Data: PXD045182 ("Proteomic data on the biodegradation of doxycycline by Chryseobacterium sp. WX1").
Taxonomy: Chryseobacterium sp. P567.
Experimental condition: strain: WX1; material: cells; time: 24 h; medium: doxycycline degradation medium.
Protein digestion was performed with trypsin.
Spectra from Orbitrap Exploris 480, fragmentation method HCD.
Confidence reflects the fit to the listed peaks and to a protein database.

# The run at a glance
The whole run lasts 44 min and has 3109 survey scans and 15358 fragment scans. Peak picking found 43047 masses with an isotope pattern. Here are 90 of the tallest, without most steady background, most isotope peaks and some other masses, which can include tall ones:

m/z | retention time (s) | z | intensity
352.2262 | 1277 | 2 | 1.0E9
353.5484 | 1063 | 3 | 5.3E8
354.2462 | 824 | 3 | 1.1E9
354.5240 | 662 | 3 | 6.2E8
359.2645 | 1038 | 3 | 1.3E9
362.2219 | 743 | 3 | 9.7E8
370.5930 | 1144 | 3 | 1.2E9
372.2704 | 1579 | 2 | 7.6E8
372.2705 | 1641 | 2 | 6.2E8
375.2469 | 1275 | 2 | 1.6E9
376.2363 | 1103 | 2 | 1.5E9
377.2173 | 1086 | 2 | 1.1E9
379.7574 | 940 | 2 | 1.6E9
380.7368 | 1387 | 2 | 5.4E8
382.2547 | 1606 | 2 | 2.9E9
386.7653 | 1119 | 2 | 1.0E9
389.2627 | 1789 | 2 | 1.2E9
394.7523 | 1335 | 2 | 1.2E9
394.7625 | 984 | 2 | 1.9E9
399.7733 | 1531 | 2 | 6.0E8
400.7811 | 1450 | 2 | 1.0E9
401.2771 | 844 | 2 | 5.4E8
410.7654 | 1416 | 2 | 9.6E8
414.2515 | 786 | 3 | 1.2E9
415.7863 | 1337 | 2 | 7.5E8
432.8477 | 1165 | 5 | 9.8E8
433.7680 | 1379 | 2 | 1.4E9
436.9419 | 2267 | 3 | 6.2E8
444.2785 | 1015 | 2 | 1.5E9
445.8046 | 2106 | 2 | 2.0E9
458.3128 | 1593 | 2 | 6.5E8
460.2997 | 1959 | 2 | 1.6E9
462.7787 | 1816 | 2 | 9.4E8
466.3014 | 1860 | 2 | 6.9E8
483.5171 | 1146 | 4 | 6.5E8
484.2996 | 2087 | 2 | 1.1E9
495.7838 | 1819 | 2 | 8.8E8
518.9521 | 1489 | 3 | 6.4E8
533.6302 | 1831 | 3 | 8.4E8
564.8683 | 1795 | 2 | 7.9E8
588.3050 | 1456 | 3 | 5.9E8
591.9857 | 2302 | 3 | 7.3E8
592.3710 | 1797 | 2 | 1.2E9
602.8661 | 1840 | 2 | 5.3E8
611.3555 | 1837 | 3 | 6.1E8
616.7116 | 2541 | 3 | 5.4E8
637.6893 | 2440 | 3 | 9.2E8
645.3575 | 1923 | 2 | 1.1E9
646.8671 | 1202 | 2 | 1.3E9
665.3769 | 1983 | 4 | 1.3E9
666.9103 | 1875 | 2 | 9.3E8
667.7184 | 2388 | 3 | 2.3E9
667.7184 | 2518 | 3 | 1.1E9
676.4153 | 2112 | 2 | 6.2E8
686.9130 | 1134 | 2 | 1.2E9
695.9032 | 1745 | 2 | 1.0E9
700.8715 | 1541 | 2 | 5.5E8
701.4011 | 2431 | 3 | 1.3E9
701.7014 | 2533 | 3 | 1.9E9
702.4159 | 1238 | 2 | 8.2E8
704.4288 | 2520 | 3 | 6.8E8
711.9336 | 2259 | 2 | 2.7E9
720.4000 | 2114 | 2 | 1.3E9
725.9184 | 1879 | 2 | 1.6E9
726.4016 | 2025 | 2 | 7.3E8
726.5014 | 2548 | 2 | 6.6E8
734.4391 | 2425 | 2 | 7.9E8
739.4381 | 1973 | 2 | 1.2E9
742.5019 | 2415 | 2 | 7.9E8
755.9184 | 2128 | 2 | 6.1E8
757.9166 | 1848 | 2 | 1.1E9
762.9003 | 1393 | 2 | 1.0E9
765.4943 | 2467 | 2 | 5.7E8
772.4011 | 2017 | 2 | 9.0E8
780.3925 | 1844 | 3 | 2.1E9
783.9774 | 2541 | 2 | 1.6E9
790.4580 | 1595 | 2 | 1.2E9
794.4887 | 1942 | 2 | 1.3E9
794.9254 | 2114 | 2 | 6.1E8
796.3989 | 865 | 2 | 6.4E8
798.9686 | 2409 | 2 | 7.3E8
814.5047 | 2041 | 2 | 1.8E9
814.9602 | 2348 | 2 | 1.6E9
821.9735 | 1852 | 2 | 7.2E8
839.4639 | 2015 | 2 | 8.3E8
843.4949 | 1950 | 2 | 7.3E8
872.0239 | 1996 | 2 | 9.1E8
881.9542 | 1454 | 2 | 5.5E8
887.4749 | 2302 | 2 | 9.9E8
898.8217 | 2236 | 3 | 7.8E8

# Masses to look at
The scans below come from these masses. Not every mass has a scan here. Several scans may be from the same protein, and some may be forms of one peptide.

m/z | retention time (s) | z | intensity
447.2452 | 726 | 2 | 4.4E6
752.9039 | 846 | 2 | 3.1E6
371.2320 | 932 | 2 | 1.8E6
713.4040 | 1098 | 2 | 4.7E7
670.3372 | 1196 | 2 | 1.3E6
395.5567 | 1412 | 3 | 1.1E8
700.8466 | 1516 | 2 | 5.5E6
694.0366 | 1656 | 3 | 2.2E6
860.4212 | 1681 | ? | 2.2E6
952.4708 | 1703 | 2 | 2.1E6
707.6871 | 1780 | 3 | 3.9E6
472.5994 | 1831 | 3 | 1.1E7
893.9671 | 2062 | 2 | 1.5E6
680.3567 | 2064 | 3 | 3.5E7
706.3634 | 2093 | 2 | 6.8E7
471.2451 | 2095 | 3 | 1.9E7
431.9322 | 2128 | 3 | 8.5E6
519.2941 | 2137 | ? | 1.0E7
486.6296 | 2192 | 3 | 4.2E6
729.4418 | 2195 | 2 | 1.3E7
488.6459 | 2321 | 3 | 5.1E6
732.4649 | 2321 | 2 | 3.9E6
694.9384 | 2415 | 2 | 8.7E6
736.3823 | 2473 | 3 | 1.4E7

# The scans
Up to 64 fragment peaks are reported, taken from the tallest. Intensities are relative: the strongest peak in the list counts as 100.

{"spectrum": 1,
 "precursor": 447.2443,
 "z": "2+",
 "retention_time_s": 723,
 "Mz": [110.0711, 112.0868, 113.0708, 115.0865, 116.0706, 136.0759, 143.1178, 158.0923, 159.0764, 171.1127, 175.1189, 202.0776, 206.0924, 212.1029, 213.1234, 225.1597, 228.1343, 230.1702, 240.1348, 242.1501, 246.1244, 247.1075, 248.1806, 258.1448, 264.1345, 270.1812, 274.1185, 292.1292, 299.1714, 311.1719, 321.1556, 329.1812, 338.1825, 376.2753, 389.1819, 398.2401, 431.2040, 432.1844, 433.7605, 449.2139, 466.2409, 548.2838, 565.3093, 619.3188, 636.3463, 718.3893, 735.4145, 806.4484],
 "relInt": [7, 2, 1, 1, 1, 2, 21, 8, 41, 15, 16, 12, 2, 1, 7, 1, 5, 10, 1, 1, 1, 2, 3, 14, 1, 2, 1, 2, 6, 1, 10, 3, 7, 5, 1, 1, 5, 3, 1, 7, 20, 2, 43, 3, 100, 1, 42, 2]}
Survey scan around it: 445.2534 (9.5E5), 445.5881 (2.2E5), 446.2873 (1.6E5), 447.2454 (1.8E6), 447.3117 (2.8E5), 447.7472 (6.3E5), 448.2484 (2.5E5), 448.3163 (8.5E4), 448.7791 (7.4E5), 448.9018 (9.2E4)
Ion assignments:
ion	m/z
y1 +R	175.1189
y2 +Y	338.1825
y3 +Q	466.2409
y4 +V	565.3093
y5 +A	636.3463
y6 +V	735.4145
y7 +A	806.4484
b2 +SA	159.0764
b3 +V	258.1448
b4 +A	329.1812
y1-NH3	158.0923
y2-NH3	321.1556
y3-NH3	449.2139
y4-NH3	548.2838
y5-NH3	619.3188
y6-NH3	718.3893
b3-H2O	240.1348
b4-H2O	311.1719
internal-AV-CO	143.1178
internal-AV	171.1127
internal-VQ	228.1343
internal-AVA	242.1501
internal-QY-CO	264.1345
internal-VAV	270.1812
internal-QY	292.1292
internal-AVQ	299.1714
internal-VAVQ	398.2401
imm(R-NH3)	112.0868
imm(Y)	136.0759
Candidate: SAVAVQYR 99%
Source protein: SPOR domain-containing protein (EU348_18215, A0A411DRM5, Chryseobacterium indologenes)

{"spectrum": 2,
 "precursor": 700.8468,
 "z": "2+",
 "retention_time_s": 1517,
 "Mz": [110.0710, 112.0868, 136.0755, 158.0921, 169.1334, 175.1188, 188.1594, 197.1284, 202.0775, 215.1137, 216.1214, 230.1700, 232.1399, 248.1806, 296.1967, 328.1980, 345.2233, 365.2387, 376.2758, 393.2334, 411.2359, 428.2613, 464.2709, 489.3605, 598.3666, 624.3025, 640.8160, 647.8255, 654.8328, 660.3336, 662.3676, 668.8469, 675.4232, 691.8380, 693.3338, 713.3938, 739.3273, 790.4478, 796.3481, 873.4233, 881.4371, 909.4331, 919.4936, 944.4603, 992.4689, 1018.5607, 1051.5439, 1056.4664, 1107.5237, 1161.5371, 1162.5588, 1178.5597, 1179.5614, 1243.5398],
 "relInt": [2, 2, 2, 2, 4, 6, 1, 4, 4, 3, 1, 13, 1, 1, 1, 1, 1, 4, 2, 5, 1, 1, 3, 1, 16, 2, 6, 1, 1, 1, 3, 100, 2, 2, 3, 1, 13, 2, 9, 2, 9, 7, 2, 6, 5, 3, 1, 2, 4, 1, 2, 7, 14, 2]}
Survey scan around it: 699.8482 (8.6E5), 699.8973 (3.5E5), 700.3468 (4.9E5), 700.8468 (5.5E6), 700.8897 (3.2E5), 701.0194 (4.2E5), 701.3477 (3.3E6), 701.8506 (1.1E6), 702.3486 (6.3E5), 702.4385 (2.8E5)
Ion assignments:
ion	m/z
y1 +R	175.1188
y2 +G	232.1399
y3 +I	345.2233
y6 +GIM(+15.99)	662.3676
b1 +(+229.16)-Y	393.2334
b2 +A	464.2709
b3 +C(+57.02)	624.3025
b4 +D	739.3273
b5 +G	796.3481
b6 +I	909.4331
b7 +M(+15.99)	1056.4664
y1-NH3	158.0921
y2-NH3	215.1137
y3-NH3	328.1980
y4-CH4SO	428.2613
y6-CH4SO	598.3666
y7-CH4SO	713.3938
y8-CH4SO	873.4233
y9-CH4SO	944.4603
b7-CH4SO	992.4689
a1	365.2387
a6	881.4371
prec-CH4SO++	668.8469
prec-H2O++	691.8380
imm(R-NH3)	112.0868
imm(Y)	136.0755
intact tag	230.1700
Candidate: (+229.16)-YAC(+57.02)DGIM(+15.99)IGR 99%
Source protein: tRNA-dihydrouridine synthase (dusB, A0A411DKI5, Chryseobacterium indologenes)

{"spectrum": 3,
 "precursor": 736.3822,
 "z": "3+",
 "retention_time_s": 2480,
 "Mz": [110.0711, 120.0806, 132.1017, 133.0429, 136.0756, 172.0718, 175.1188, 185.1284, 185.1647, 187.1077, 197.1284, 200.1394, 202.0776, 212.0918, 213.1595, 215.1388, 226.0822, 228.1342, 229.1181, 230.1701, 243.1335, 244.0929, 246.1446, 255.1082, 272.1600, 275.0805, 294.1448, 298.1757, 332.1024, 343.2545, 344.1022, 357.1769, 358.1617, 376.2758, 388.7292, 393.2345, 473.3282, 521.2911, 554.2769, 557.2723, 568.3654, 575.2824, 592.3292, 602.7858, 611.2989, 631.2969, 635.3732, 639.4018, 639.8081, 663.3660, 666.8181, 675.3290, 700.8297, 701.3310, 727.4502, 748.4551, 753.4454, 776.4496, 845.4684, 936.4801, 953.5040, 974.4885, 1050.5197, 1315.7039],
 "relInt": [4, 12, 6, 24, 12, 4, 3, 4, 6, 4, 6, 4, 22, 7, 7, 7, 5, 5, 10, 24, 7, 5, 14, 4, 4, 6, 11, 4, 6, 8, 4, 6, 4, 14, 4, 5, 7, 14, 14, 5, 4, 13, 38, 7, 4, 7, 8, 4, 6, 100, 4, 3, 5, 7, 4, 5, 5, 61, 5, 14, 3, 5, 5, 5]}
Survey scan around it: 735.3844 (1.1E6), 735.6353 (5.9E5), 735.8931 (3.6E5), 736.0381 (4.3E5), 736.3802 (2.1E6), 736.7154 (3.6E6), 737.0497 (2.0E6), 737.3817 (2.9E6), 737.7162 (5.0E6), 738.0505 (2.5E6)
Ion assignments:
ion	m/z
y1 +L	132.1017
y2 +N	246.1446
b1 +(+229.16)-Y	393.2345
b3 +GA	521.2911
b4 +A	592.3292
b5 +A	663.3660
b6 +I	776.4496
b7 +C(+57.02)	936.4801
b8 +N	1050.5197
y2-H2O	228.1342
y2-NH3	229.1181
y3-H2O	357.1769
y3-NH3	358.1617
y7-H2O	753.4454
a5	635.3732
a6	748.4551
internal-NG	172.0718
internal-AI	185.1284
internal-IV-CO	185.1647
internal-IV	213.1595
internal-IE-CO	215.1388
internal-EN-H2O	226.0822
internal-IE	243.1335
internal-EN	244.0929
internal-SAI	272.1600
internal-C(+57.02)N	275.0805
internal-C(+57.02)NG	332.1024
imm(C(cam))	133.0429
imm(Y)	136.0756
intact tag	230.1701
Candidate: (+229.16)-YGAAAIC(+57.02)NGGGGASAIVIENL 65%; alternatively (+229.16)-YGAAAIC(+57.02)NGGGGASAIVIENI 20%
The sequence fits with Ile and with Leu.
Source protein: acetyl-CoA C-acetyltransferase (EU348_02640, A0A411DIA1, Chryseobacterium indologenes)

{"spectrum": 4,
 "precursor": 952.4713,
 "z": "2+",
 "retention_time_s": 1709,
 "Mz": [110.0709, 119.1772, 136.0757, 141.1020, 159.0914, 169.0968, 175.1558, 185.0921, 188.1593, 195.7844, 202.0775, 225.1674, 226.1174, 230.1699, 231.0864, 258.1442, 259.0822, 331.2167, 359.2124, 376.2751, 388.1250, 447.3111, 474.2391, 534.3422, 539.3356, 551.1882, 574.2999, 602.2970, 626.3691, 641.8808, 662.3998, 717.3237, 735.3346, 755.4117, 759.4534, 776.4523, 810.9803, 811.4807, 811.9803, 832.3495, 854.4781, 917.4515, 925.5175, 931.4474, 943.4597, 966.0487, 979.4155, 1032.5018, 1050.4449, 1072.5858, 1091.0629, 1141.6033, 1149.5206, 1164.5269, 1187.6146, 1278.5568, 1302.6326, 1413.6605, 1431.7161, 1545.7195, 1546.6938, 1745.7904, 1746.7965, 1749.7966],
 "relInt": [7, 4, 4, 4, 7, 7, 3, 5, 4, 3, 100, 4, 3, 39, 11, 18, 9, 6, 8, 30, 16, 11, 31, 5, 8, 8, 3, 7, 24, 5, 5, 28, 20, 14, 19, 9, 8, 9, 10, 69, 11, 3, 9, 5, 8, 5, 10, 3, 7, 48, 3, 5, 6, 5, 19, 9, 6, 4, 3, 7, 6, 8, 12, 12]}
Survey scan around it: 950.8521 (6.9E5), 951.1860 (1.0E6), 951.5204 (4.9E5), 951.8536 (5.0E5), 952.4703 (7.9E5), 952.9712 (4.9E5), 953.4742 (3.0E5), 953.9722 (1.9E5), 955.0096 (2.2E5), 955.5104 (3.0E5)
Ion assignments:
ion	m/z
y1 +K(+229.16)	376.2751
y2 +Y	539.3356
y3 +S	626.3691
y4 +E	755.4117
y5 +V	854.4781
y6 +A	925.5175
y7 +F	1072.5858
y8 +N(+0.98)	1187.6146
y9 +D	1302.6326
y11 +DQ	1545.7195
b1 +(+229.16)-E	359.2124
b2 +D	474.2391
b3 +Q	602.2970
b4 +D	717.3237
b5 +N(+0.98)	832.3495
b6 +F	979.4155
b7 +A	1050.4449
b8 +V	1149.5206
b9 +E	1278.5568
y10-NH3	1413.6605
a1	331.2167
a3	574.2999
prec-H2O++	943.4597
imm(Y)	136.0757
intact tag	230.1699
Candidate: (+229.16)-EDQDN(+0.98)FAVESYK(+229.16) 99%
Source protein: a variant or close relative of acetyl-CoA C-acetyltransferase (EU348_02640, A0A411DIA1, Chryseobacterium indologenes)

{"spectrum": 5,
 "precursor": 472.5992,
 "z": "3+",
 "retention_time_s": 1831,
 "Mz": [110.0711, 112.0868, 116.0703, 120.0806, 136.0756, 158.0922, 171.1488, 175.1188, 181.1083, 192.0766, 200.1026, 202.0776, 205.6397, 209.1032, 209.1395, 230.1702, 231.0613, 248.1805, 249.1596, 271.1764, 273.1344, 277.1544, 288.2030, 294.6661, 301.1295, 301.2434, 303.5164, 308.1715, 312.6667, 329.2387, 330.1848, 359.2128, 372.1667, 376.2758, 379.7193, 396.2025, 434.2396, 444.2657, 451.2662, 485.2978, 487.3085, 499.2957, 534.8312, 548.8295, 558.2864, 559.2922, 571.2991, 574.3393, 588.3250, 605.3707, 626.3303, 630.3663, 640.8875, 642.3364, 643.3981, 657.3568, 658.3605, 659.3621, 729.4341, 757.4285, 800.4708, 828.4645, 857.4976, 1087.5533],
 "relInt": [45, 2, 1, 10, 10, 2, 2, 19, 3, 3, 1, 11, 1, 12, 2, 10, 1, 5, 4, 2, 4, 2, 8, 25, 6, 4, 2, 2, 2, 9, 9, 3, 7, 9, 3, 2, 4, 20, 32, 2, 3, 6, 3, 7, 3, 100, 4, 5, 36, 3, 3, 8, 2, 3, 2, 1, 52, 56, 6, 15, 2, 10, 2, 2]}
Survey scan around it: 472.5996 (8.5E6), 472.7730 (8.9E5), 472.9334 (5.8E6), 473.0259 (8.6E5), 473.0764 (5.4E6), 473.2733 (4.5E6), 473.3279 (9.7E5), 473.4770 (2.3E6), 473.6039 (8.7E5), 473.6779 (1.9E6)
Ion assignments:
ion	m/z
y1 +R	175.1188
y2 +L	288.2030
y3 +Y	451.2662
y4 +H	588.3250
y4++	294.6661
y5 +A	659.3621
y5++	330.1848
y6++ +V	379.7193
y7 +V	857.4976
y9 +N(+0.98)D	1087.5533
b1 +(+229.16)-V	329.2387
b2 +N(+0.98)	444.2657
b3 +D	559.2922
b4 +V	658.3605
b5 +V	757.4285
b6 +A	828.4645
y1-NH3	158.0922
y2-NH3	271.1764
y3-NH3	434.2396
y4-NH3	571.2991
y5-NH3	642.3364
a1	301.2434
a4	630.3663
a5	729.4341
a6	800.4708
internal-AH-CO	181.1083
internal-AH	209.1032
internal-N(+0.98)D	231.0613
internal-YL-CO	249.1596
internal-HY-CO	273.1344
internal-YL	277.1544
internal-HY	301.1295
internal-VAH	308.1715
internal-AHY	372.1667
imm(H)	110.0711
imm(R-NH3)	112.0868
imm(Y)	136.0756
intact tag	230.1702
Candidate: (+229.16)-VN(+0.98)DVVAHYLR 99%
Source protein: Glycerol-3-phosphate dehydrogenase (EU348_14760, A0A411DU34, Chryseobacterium indologenes)

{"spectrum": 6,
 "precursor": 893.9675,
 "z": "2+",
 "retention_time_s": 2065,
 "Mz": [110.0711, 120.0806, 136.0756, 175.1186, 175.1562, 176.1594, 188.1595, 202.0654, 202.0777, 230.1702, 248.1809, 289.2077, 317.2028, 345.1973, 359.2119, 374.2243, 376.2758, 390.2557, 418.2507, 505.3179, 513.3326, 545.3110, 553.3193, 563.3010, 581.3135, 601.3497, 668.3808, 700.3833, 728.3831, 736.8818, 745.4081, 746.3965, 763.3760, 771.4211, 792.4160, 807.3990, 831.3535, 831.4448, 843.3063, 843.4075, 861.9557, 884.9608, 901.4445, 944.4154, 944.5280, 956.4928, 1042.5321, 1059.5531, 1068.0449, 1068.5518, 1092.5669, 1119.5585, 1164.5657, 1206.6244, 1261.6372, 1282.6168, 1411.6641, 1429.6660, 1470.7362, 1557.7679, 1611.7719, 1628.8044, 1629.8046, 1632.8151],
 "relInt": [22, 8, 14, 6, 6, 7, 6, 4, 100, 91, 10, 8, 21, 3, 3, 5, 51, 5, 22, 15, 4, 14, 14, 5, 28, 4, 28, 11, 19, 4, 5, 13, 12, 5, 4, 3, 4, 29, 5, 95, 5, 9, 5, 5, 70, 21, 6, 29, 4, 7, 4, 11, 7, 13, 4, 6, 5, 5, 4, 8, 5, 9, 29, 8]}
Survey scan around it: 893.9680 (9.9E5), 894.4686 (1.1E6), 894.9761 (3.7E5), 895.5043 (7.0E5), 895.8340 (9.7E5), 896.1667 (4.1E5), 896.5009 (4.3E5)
Ion assignments:
ion	m/z
y1 +K(+229.16)	376.2758
y2 +E	505.3179
y3 +Y	668.3808
y4 +Y	831.4448
y5 +L	944.5280
y6 +D	1059.5531
y7 +F	1206.6244
y9 +TY	1470.7362
b1 +(+229.16)-S	317.2028
b2 +T	418.2507
b3 +Y	581.3135
b4 +F	728.3831
b5 +D	843.4075
b6 +L	956.4928
b7 +Y	1119.5585
b8 +Y	1282.6168
b9 +E	1411.6641
y6-NH3	1042.5321
b3-H2O	563.3010
a1	289.2077
a2	390.2557
a3	553.3193
a4	700.3833
prec-H2O++	884.9608
imm(F)	120.0806
imm(Y)	136.0756
intact tag	230.1702
Candidate: (+229.16)-STYFDLYYEK(+229.16) 99%
Source protein: TolC family protein (QX233_05240, A0AAJ1R246, Chryseobacterium gambrini)

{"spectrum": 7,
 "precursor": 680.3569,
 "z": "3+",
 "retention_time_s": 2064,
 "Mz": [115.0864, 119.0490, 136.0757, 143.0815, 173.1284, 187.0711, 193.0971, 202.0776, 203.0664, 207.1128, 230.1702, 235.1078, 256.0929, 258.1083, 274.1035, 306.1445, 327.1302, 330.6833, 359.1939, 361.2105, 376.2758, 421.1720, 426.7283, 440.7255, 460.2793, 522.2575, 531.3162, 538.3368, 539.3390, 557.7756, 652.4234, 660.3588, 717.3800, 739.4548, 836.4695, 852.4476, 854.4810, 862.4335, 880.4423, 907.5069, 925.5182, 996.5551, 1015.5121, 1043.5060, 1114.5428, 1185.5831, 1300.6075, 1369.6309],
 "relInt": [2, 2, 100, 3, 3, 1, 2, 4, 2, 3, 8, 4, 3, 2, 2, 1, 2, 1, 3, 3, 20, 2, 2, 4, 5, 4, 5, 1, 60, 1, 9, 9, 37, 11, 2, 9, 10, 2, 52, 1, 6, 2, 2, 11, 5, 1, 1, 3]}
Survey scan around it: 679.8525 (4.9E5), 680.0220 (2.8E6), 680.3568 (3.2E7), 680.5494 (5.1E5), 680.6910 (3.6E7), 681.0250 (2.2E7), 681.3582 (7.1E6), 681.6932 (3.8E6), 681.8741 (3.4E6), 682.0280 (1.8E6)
Ion assignments:
ion	m/z
y1 +K(+229.16)	376.2758
y2 +Y	539.3390
y3 +I	652.4234
y4 +S	739.4548
y5 +D	854.4810
y6 +A	925.5182
y7 +A	996.5551
b1 +(+229.16)-M	361.2105
b2 +V	460.2793
b3 +A	531.3162
b4 +E	660.3588
b5 +G	717.3800
b6 +Y	880.4423
b7 +Y	1043.5060
b8 +A	1114.5428
b9 +A	1185.5831
b10 +D	1300.6075
y5-H2O	836.4695
y6-H2O	907.5069
b6-H2O	862.4335
b11-H2O	1369.6309
a6	852.4476
a7	1015.5121
internal-AA-CO	115.0864
internal-AA	143.0815
internal-EG	187.0711
internal-DS	203.0664
internal-YA-CO	207.1128
internal-YA	235.1078
internal-ADS-H2O	256.0929
internal-AEG	258.1083
internal-ADS	274.1035
internal-YAA	306.1445
internal-AEGY	421.1720
imm(Y)	136.0757
intact tag	230.1702
Candidate: (+229.16)-MVAEGYYAADSIYK(+229.16) 99%
Source protein: Glycerol-3-phosphate dehydrogenase (EU348_14760, A0A411DU34, Chryseobacterium indologenes)

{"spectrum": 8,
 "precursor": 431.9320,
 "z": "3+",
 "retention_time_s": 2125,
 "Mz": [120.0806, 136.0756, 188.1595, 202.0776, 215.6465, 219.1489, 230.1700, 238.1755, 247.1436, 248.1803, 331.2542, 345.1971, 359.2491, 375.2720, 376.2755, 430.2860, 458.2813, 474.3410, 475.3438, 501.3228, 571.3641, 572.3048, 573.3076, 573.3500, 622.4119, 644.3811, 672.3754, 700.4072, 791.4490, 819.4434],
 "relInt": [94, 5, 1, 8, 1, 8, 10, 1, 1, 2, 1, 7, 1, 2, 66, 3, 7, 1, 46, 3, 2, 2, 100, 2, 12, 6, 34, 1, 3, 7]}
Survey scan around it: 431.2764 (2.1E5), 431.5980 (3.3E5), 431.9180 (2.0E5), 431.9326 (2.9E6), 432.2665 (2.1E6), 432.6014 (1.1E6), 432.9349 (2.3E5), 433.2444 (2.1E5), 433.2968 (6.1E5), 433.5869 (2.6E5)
Ion assignments:
ion	m/z
y1 +K(+229.16)	376.2755
y2 +V	475.3438
y2++	238.1755
y3 +F	622.4119
b1 +(+229.16)-D	345.1971
b2 +I	458.2813
b3 +D	573.3076
b4 +V	672.3754
b5 +F	819.4434
y1-NH3	359.2491
a2	430.2860
a4	644.3811
a5	791.4490
internal-VF-CO	219.1489
internal-VF	247.1436
imm(F)	120.0806
intact tag	230.1700
Candidate: (+229.16)-DIDVFVK(+229.16) 98%
Source protein: Aminoglycoside-2''-adenylyltransferase (QX233_07660, A0A1N7PP55, Chryseobacterium gambrini)

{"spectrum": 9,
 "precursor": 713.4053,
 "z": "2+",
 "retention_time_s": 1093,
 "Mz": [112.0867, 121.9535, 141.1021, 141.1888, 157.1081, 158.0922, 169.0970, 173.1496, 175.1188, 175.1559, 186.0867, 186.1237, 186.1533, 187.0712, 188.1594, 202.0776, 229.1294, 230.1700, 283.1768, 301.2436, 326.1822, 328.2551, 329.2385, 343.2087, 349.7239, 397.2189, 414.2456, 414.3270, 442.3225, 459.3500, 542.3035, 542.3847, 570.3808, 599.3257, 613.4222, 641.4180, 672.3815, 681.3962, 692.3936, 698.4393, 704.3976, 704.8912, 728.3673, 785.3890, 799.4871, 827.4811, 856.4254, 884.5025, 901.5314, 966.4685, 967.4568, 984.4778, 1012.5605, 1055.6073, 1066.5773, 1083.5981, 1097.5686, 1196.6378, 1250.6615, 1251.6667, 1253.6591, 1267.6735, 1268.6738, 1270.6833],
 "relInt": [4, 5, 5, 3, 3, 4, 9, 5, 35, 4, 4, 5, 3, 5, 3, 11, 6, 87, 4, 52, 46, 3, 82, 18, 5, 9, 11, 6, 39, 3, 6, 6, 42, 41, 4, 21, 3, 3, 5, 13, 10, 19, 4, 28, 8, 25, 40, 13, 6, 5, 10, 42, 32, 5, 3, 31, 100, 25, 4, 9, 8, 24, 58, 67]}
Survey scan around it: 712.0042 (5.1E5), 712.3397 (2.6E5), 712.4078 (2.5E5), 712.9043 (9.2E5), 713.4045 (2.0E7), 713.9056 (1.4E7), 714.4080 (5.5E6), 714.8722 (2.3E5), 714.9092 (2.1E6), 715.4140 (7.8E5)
Ion assignments:
ion	m/z
y1 +R	175.1188
y3 +PA	343.2087
y4 +A	414.2456
y5 +Q	542.3035
y6 +G	599.3257
y7 +E	728.3673
y8 +G	785.3890
y9 +A	856.4254
y10 +Q	984.4778
y11 +L	1097.5686
b1 +(+229.16)-V	329.2385
b2 +L	442.3225
b3 +Q	570.3808
b4 +A	641.4180
b5 +G	698.4393
b6 +E	827.4811
b7 +G	884.5025
b8 +Q	1012.5605
b9 +A	1083.5981
y1-H2O	157.1081
y1-NH3	158.0922
y2-NH3	229.1294
y3-NH3	326.1822
y4-NH3	397.2189
y10-H2O	966.4685
y10-NH3	967.4568
b9-NH3	1066.5773
a1	301.2436
a2	414.3270
a3	542.3847
a4	613.4222
a6	799.4871
a9	1055.6073
prec-H2O++	704.3976
prec-NH3++	704.8912
internal-AP-CO	141.1021
internal-AP	169.0970
internal-GQ	186.0867
internal-GE	187.0712
imm(R-NH3)	112.0867
intact tag	230.1700
Candidate: (+229.16)-VLQAGEGQAPAR 99%
Source protein: acetyl-CoA C-acetyltransferase (EU348_02640, A0A411DIA1, Chryseobacterium indologenes)

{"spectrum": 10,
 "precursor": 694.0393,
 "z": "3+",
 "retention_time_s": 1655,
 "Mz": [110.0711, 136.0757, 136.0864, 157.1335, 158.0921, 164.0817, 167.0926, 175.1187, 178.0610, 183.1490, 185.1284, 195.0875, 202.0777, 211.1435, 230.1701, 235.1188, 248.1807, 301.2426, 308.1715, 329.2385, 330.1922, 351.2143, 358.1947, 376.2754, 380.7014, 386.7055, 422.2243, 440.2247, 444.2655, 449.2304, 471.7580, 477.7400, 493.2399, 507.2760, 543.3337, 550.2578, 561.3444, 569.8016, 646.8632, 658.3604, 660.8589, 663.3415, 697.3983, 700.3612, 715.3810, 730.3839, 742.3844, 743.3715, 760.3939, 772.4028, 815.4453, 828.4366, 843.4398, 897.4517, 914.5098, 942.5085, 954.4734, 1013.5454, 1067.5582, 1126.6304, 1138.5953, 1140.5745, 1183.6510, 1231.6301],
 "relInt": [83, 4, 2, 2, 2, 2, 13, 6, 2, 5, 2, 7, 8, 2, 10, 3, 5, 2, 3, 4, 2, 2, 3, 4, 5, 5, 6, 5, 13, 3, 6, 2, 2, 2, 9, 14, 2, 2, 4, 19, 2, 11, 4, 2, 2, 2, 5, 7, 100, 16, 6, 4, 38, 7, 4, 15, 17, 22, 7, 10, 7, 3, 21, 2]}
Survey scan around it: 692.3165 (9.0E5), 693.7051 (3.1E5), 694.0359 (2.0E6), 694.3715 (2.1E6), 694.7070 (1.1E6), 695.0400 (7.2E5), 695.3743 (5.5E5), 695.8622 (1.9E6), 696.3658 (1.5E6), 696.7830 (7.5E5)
Ion assignments:
ion	m/z
y1 +R	175.1187
y5	493.2399
y6 +G	550.2578
y7 +L	663.3415
y8 +P	760.3939
y8++	380.7014
y9 +H	897.4517
y9++	449.2304
y10 +G	954.4734
y10++	477.7400
y11 +L	1067.5582
y12 +A	1138.5953
y12++	569.8016
b1 +(+229.16)-V	329.2385
b2 +N(+0.98)	444.2655
b3 +V	543.3337
b4 +N(+0.98)	658.3604
b5 +G	715.3810
b6 +G	772.4028
b7 +A	843.4398
b8 +V	942.5085
b9 +A	1013.5454
b10 +L	1126.6304
b11 +G	1183.6510
b12++ +H	660.8589
y1-NH3	158.0921
y8-H2O	742.3844
y8-NH3	743.3715
y9-H2O++	440.2247
a1	301.2426
a7	815.4453
a8	914.5098
internal-AL-CO	157.1335
internal-GH-CO	167.0926
internal-PL-CO	183.1490
internal-AL	185.1284
internal-GH	195.0875
internal-PL	211.1435
internal-HP	235.1188
internal-LGH	308.1715
imm(H)	110.0711
intact tag	230.1701
Candidate: (+229.16)-VN(+0.98)VN(+0.98)GGAVALGHPLGSSGSR 50%; alternatively (+229.16)-VN(+0.98)VN(+0.98)GGAVAIGHPLGSSGSR 50%
The sequence fits with Ile and with Leu.
Source protein: acetyl-CoA C-acetyltransferase (EU348_02640, A0A411DIA1, Chryseobacterium indologenes)

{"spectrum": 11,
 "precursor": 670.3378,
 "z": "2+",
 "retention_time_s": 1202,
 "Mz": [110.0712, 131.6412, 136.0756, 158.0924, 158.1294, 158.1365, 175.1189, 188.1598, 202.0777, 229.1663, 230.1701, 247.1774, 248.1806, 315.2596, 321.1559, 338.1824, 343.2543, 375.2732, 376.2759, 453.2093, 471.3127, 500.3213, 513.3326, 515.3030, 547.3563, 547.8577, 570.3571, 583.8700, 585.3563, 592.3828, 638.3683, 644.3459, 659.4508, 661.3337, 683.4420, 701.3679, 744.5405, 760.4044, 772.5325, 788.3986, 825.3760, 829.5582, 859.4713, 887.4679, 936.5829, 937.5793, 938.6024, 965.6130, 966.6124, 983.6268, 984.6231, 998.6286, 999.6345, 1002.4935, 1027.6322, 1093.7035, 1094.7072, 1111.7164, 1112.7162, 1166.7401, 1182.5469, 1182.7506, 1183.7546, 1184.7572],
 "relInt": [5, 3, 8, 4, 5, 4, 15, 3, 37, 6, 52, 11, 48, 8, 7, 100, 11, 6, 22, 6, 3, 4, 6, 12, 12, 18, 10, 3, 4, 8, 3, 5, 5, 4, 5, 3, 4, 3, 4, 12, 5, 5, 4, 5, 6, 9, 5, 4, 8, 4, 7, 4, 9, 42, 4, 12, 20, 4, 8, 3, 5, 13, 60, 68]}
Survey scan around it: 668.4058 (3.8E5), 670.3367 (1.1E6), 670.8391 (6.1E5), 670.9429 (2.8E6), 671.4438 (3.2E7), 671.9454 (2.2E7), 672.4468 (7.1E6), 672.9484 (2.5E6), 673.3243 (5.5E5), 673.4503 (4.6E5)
Ion assignments:
ion	m/z
y1 +R	175.1189
y2 +Y	338.1824
y3 +N(+0.98)	453.2093
y7	825.3760
b1 +(+229.16)-L	343.2543
b3 +GD	515.3030
b4 +E	644.3459
b5 +G	701.3679
b6 +S	788.3986
b7 +V	887.4679
b8 +N(+0.98)	1002.4935
y1-NH3	158.0924
y2-NH3	321.1559
a1	315.2596
a6	760.4044
a7	859.4713
prec-H2O++	661.3337
imm(Y)	136.0756
intact tag	230.1701
Candidate: (+229.16)-LGDEGSVN(+0.98)YR 99%
Source protein: Lipocalin-like domain-containing protein (EU348_09475, A0A411DM71, Chryseobacterium indologenes)

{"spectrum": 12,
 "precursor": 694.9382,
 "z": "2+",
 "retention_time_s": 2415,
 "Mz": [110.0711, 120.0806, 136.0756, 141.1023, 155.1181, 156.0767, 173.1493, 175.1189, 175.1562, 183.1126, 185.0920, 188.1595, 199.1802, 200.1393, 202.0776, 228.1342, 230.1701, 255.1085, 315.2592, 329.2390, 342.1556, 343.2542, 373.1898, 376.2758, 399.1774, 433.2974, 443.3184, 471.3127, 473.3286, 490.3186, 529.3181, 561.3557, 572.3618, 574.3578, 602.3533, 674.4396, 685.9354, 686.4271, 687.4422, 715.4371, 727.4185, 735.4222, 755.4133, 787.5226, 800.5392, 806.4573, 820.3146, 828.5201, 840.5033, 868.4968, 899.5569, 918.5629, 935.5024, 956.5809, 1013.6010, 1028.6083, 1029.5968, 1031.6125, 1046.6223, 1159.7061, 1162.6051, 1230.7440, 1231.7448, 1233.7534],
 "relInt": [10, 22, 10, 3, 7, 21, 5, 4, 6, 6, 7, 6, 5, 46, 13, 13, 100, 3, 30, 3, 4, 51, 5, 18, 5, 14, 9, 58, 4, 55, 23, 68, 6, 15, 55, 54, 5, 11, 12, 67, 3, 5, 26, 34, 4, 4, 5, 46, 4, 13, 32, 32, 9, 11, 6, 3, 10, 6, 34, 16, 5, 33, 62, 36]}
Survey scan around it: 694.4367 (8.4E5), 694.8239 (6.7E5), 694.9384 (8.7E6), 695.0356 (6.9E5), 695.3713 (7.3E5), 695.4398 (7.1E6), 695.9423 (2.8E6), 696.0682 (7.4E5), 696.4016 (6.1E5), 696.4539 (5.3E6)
Ion assignments:
ion	m/z
y1 +K(+229.16)	376.2758
y2 +G	433.2974
y3 +G	490.3186
y4 +A	561.3557
y5 +L	674.4396
y6 +L	787.5226
y7 +M	918.5629
y8 +Q	1046.6223
b1 +(+229.16)-L	343.2542
b2 +Q	471.3127
b3 +M	602.3533
b4 +L	715.4371
b5 +L	828.5201
b6 +A	899.5569
b7 +G	956.5809
b8 +G	1013.6010
y8-NH3	1029.5968
a1	315.2592
a2	443.3184
a3	574.3578
a4	687.4422
prec-H2O++	685.9354
prec-NH3++	686.4271
internal-QML	373.1898
intact tag	230.1701
Candidate: (+229.16)-LQMLLAGGK(+229.16) 99%
Source protein: DoxX family protein (EU348_21515, A0A411DTH4, Chryseobacterium indologenes)

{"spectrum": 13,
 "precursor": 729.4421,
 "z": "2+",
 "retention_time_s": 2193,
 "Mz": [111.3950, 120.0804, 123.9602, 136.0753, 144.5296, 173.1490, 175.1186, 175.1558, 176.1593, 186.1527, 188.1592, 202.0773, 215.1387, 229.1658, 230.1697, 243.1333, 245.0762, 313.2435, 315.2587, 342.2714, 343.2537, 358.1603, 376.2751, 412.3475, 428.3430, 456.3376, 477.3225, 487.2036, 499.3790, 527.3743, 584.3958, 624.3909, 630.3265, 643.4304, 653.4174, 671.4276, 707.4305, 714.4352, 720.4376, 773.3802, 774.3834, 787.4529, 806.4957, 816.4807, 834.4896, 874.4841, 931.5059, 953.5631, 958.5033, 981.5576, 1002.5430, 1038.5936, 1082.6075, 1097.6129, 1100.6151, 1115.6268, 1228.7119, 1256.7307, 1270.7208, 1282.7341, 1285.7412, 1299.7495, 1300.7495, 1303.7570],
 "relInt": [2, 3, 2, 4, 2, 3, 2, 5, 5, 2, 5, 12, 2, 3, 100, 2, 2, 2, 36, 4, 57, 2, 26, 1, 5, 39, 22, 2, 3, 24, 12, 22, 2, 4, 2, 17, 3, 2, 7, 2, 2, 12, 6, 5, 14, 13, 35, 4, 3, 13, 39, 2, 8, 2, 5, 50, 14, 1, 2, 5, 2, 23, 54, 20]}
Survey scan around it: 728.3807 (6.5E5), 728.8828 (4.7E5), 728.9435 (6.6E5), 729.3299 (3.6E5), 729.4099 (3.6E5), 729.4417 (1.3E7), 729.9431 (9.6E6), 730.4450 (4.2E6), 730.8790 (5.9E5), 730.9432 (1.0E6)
Ion assignments:
ion	m/z
y1 +K(+229.16)	376.2751
y2 +T	477.3225
y3 +F	624.3909
y4 +Y	787.4529
y5 +S	874.4841
y6 +G	931.5059
y7 +A	1002.5430
y8 +L	1115.6268
b1 +(+229.16)-I	343.2537
b2 +L	456.3376
b3 +A	527.3743
b4 +G	584.3958
b5 +S	671.4276
b6 +Y	834.4896
b7 +F	981.5576
b8 +T	1082.6075
y8-H2O	1097.6129
b5-H2O	653.4174
b6-H2O	816.4807
a1	315.2587
a2	428.3430
a3	499.3790
a5	643.4304
a6	806.4957
a7	953.5631
prec-H2O++	720.4376
imm(F)	120.0804
imm(Y)	136.0753
intact tag	230.1697
Candidate: (+229.16)-ILAGSYFTK(+229.16) 99%
Source protein: SPOR domain-containing protein (EU348_18215, A0A411DRM5, Chryseobacterium indologenes)

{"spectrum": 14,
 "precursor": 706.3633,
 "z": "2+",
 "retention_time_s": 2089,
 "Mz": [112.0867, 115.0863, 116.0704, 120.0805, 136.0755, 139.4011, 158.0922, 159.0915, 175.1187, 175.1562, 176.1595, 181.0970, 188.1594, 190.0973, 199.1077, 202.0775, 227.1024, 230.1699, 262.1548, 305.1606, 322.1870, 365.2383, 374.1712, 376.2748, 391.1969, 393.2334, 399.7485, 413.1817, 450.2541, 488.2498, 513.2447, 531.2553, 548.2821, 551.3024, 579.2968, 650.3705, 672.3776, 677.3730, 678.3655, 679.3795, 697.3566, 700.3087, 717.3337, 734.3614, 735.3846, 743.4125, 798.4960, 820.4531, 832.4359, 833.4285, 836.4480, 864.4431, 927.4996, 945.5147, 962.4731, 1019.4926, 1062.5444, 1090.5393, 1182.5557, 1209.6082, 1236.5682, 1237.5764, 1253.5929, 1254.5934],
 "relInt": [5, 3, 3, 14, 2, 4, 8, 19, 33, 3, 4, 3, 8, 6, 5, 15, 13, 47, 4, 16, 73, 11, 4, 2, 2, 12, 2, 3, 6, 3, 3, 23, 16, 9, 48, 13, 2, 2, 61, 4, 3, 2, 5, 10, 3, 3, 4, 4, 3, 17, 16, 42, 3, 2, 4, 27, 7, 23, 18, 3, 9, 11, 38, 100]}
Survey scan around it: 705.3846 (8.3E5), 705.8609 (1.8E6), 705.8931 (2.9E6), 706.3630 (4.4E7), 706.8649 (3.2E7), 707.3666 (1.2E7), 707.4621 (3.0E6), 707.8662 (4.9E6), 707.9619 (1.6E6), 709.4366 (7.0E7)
Ion assignments:
ion	m/z
y1 +R	175.1187
y2 +F	322.1870
y4 +PE	548.2821
y5 +W	734.3614
y6 +V	833.4285
y7 +E	962.4731
y8 +G	1019.4926
b1 +(+229.16)-Y	393.2334
b2 +G	450.2541
b3 +E	579.2968
b4 +V	678.3655
b5 +W	864.4431
b7 +PE	1090.5393
y1-NH3	158.0922
y2-NH3	305.1606
y4-NH3	531.2553
y5-NH3	717.3337
a1	365.2383
a3	551.3024
a4	650.3705
a5	836.4480
a7	1062.5444
prec-H2O++	697.3566
internal-PE-CO	199.1077
internal-PE	227.1024
internal-PEF	374.1712
internal-WPE	413.1817
imm(R-NH3)	112.0867
imm(F)	120.0805
imm(Y)	136.0755
imm(W)	159.0915
intact tag	230.1699
Candidate: (+229.16)-YGEVWPEFR 99%
Source protein: Aminoglycoside-2''-adenylyltransferase (QX233_07660, A0A1N7PP55, Chryseobacterium gambrini)

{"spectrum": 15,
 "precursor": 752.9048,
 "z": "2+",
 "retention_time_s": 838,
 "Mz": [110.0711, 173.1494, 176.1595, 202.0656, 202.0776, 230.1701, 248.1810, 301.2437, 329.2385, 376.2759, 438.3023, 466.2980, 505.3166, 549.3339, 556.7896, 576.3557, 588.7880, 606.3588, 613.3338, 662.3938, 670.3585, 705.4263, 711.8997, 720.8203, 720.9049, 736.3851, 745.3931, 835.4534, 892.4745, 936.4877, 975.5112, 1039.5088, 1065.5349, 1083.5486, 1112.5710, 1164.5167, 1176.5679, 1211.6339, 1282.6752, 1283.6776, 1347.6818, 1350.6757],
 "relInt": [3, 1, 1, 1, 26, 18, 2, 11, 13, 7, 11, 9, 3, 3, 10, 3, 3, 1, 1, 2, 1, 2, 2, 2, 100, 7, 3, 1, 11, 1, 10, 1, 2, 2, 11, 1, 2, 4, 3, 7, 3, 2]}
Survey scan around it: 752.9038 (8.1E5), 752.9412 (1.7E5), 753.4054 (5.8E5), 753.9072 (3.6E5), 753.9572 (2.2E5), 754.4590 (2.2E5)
Ion assignments:
ion	m/z
y1 +K(+229.16)	376.2759
y2 +E	505.3166
y3 +A	576.3557
y4 +C(+57.02)	736.3851
y5 +V	835.4534
y6 +G	892.4745
y7 +M(+15.99)	1039.5088
y8 +H	1176.5679
y8++	588.7880
b1 +(+229.16)-V	329.2385
b2 +H	466.2980
b3 +M(+15.99)	613.3338
b4 +G	670.3585
y7-CH4SO	975.5112
y8-CH4SO	1112.5710
y8-CH4SO++	556.7896
b3-CH4SO	549.3339
b4-CH4SO	606.3588
b5-CH4SO	705.4263
b7-CH4SO	936.4877
b8-CH4SO	1065.5349
a1	301.2437
a2	438.3023
prec-CH4SO++	720.9049
imm(H)	110.0711
intact tag	230.1701
Candidate: (+229.16)-VHM(+15.99)GVC(+57.02)AEK(+229.16) 99%
Source protein: acetyl-CoA C-acetyltransferase (EU348_02640, A0A411DIA1, Chryseobacterium indologenes)

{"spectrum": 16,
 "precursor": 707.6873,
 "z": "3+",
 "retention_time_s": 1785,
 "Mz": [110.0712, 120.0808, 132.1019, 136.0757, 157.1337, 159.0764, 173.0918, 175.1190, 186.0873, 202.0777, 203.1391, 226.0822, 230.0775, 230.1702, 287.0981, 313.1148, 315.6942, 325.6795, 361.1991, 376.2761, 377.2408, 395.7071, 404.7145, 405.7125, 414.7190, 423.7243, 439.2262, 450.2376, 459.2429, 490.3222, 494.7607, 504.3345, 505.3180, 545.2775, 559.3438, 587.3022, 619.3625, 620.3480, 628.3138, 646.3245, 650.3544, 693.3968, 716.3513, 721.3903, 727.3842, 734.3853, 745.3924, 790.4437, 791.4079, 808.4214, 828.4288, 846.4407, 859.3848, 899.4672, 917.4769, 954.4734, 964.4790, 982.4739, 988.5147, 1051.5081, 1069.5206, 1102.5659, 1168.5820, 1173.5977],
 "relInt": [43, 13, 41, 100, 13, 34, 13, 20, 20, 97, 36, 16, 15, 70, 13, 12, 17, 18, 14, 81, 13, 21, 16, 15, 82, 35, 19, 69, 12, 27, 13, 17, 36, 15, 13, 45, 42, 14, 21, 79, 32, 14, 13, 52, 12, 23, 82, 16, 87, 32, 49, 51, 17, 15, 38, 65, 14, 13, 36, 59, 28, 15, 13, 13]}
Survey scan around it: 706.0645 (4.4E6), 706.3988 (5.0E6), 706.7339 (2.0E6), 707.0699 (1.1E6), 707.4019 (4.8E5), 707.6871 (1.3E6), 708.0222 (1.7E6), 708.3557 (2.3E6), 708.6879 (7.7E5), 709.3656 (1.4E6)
Ion assignments:
ion	m/z
y1 +L	132.1019
y2 +A	203.1391
b3 +(+229.16)-EEG	545.2775
b4 +T	646.3245
b5 +V	745.3924
b6 +T	846.4407
b7 +A	917.4769
b8 +A	988.5147
b9 +N	1102.5659
b10 +A	1173.5977
b4-H2O	628.3138
b5-H2O	727.3842
b6-H2O	828.4288
b7-H2O	899.4672
internal-NDG	287.0981
intact tag	230.1702
Candidate: (+229.16)-EEGTVTAANASTLNDGASAL 99%
Source protein: acetyl-CoA C-acetyltransferase (EU348_02640, A0A411DIA1, Chryseobacterium indologenes)

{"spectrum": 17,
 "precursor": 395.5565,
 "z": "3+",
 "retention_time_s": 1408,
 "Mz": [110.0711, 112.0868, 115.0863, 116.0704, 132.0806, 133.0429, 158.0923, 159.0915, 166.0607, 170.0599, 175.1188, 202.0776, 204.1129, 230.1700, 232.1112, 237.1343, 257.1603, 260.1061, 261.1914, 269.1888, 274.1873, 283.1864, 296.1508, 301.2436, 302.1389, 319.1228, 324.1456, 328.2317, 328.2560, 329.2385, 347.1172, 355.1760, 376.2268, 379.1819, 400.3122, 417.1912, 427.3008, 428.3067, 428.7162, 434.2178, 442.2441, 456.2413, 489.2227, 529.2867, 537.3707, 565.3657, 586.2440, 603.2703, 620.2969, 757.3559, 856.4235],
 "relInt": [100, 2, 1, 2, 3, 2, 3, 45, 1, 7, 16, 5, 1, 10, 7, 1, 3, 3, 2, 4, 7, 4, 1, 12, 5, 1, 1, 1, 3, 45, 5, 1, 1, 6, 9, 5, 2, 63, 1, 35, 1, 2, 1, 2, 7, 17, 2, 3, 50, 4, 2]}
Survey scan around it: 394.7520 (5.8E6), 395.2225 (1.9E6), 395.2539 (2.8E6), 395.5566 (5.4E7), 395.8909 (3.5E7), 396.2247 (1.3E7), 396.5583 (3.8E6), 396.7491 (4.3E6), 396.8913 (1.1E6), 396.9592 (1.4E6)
Ion assignments:
ion	m/z
y1 +R	175.1188
y2 +V	274.1873
y3 +C(+57.02)	434.2178
y4 +W	620.2969
y5 +H	757.3559
y5++	379.1819
y6 +V	856.4235
y6++	428.7162
b1 +(+229.16)-V	329.2385
b2 +V	428.3067
b3 +H	565.3657
b3++	283.1864
b4++ +W	376.2268
b5++ +C(+57.02)	456.2413
y1-NH3	158.0923
y2-NH3	257.1603
y3-NH3	417.1912
y4-NH3	603.2703
y4-NH3++	302.1389
a1	301.2436
a2	400.3122
a3	537.3707
internal-C(+57.02)V-CO	232.1112
internal-VH	237.1343
internal-C(+57.02)V	260.1061
internal-HW-CO	296.1508
internal-WC(+57.02)-CO	319.1228
internal-HW	324.1456
internal-WC(+57.02)	347.1172
imm(H)	110.0711
imm(R-NH3)	112.0868
imm(C(cam))	133.0429
imm(W)	159.0915
intact tag	230.1700
Candidate: (+229.16)-VVHWC(+57.02)VR 99%
Source protein: Glycerol-3-phosphate dehydrogenase (EU348_14760, A0A411DU34, Chryseobacterium indologenes)

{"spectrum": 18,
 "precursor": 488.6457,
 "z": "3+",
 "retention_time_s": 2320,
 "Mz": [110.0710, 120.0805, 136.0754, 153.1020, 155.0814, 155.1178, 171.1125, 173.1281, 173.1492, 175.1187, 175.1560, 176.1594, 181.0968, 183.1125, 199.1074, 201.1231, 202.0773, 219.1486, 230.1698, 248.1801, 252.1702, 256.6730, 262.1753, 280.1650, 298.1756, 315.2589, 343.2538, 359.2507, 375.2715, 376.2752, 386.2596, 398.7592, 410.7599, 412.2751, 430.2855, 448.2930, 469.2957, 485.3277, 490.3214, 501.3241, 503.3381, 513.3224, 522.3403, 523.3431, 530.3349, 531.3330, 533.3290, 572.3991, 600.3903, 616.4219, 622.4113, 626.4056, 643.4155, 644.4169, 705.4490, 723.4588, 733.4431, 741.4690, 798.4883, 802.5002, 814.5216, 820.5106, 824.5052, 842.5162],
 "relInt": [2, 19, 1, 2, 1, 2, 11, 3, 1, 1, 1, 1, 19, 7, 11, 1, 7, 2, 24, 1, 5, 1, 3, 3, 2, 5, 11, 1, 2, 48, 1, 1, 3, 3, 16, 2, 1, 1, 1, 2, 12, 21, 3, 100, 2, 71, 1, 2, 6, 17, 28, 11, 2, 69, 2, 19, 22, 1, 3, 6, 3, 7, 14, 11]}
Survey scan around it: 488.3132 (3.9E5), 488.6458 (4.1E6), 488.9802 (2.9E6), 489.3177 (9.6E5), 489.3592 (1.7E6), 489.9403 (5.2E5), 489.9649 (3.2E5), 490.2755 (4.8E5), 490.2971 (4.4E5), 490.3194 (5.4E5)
Ion assignments:
ion	m/z
y1 +K(+229.16)	376.2752
y2 +F	523.3431
y2++	262.1753
y3 +V	622.4113
y4 +T	723.4588
y5 +P	820.5106
y5++	410.7599
b1 +(+229.16)-I	343.2538
b2 +S	430.2855
b3 +T	531.3330
b4 +L	644.4169
b5 +P	741.4690
b6 +T	842.5162
y1-NH3	359.2507
y4-H2O	705.4490
y5-H2O	802.5002
b2-H2O	412.2751
b3-H2O	513.3224
b4-H2O	626.4056
b6-H2O	824.5052
a1	315.2589
a3	503.3381
a4	616.4219
a6	814.5216
internal-PT-CO	171.1125
internal-TV-CO	173.1281
internal-PT-H2O	181.0968
internal-TV-H2O	183.1125
internal-PT	199.1074
internal-TV	201.1231
internal-PTV-H2O	280.1650
internal-PTV	298.1756
imm(F)	120.0805
intact tag	230.1698
Candidate: (+229.16)-ISTLPTVFK(+229.16) 99%
Source protein: acetyl-CoA C-acetyltransferase (EU348_02640, A0A411DIA1, Chryseobacterium indologenes)

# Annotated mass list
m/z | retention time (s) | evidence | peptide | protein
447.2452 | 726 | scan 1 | SAVAVQYR | SPOR domain-containing protein (A0A411DRM5)
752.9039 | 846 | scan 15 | (+229.16)-VHM(+15.99)GVC(+57.02)AEK(+229.16) | acetyl-CoA C-acetyltransferase (A0A411DIA1)
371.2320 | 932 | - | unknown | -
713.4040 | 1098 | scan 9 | (+229.16)-VLQAGEGQAPAR | acetyl-CoA C-acetyltransferase (A0A411DIA1)
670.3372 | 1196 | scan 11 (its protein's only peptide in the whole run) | (+229.16)-LGDEGSVN(+0.98)YR | Lipocalin-like domain-containing protein (A0A411DM71) (rests on one peptide)
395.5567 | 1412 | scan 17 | (+229.16)-VVHWC(+57.02)VR | Glycerol-3-phosphate dehydrogenase (A0A411DU34)
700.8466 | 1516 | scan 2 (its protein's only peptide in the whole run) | (+229.16)-YAC(+57.02)DGIM(+15.99)IGR | dusB (rests on one peptide)
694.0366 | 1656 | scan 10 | (+229.16)-VN(+0.98)VN(+0.98)GGAVALGHPLGSSGSR (I or L uncertain) | acetyl-CoA C-acetyltransferase (A0A411DIA1)
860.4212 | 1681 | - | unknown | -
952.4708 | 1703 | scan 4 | (+229.16)-EDQDN(+0.98)FAVESYK(+229.16) | a variant or close relative of acetyl-CoA C-acetyltransferase (A0A411DIA1)
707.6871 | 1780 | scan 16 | (+229.16)-EEGTVTAANASTLNDGASAL | acetyl-CoA C-acetyltransferase (A0A411DIA1)
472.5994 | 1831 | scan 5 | (+229.16)-VN(+0.98)DVVAHYLR | Glycerol-3-phosphate dehydrogenase (A0A411DU34)
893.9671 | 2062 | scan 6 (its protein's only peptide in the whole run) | (+229.16)-STYFDLYYEK(+229.16) | TolC family protein (A0AAJ1R246) (rests on one peptide)
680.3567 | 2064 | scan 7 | (+229.16)-MVAEGYYAADSIYK(+229.16) | Glycerol-3-phosphate dehydrogenase (A0A411DU34)
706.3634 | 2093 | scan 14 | (+229.16)-YGEVWPEFR | Aminoglycoside-2''-adenylyltransferase (A0A1N7PP55)
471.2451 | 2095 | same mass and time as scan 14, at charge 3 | (+229.16)-YGEVWPEFR | Aminoglycoside-2''-adenylyltransferase (A0A1N7PP55)
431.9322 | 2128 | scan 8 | (+229.16)-DIDVFVK(+229.16) | Aminoglycoside-2''-adenylyltransferase (A0A1N7PP55)
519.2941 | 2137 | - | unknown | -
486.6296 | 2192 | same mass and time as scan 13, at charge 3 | (+229.16)-ILAGSYFTK(+229.16) | SPOR domain-containing protein (A0A411DRM5)
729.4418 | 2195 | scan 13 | (+229.16)-ILAGSYFTK(+229.16) | SPOR domain-containing protein (A0A411DRM5)
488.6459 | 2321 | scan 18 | (+229.16)-ISTLPTVFK(+229.16) | acetyl-CoA C-acetyltransferase (A0A411DIA1)
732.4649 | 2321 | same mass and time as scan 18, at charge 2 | (+229.16)-ISTLPTVFK(+229.16) | acetyl-CoA C-acetyltransferase (A0A411DIA1)
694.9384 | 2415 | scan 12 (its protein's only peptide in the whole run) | (+229.16)-LQMLLAGGK(+229.16) | DoxX family protein (A0A411DTH4) (rests on one peptide)
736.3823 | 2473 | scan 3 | (+229.16)-YGAAAIC(+57.02)NGGGGASAIVIENL (I or L uncertain) | acetyl-CoA C-acetyltransferase (A0A411DIA1)

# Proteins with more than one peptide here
- Scans 1 and 13: 2 peptides of SPOR domain-containing protein (EU348_18215, A0A411DRM5, Chryseobacterium indologenes). These scans cover residues 147-155 and 171-178 of its 185 residues.
- Scans 3, 4, 9, 10, 15, 16 and 18: 7 peptides of acetyl-CoA C-acetyltransferase (EU348_02640, A0A411DIA1, Chryseobacterium indologenes) or of its close relatives.
- Scans 5, 7 and 17: 3 peptides of Glycerol-3-phosphate dehydrogenase (EU348_14760, A0A411DU34, Chryseobacterium indologenes). These scans cover residues 44-50, 130-139 and 296-309 of its 346 residues.
- Scans 8 and 14: 2 peptides of Aminoglycoside-2''-adenylyltransferase (QX233_07660, A0A1N7PP55, Chryseobacterium gambrini). These scans cover residues 10-18 and 60-66 of its 181 residues.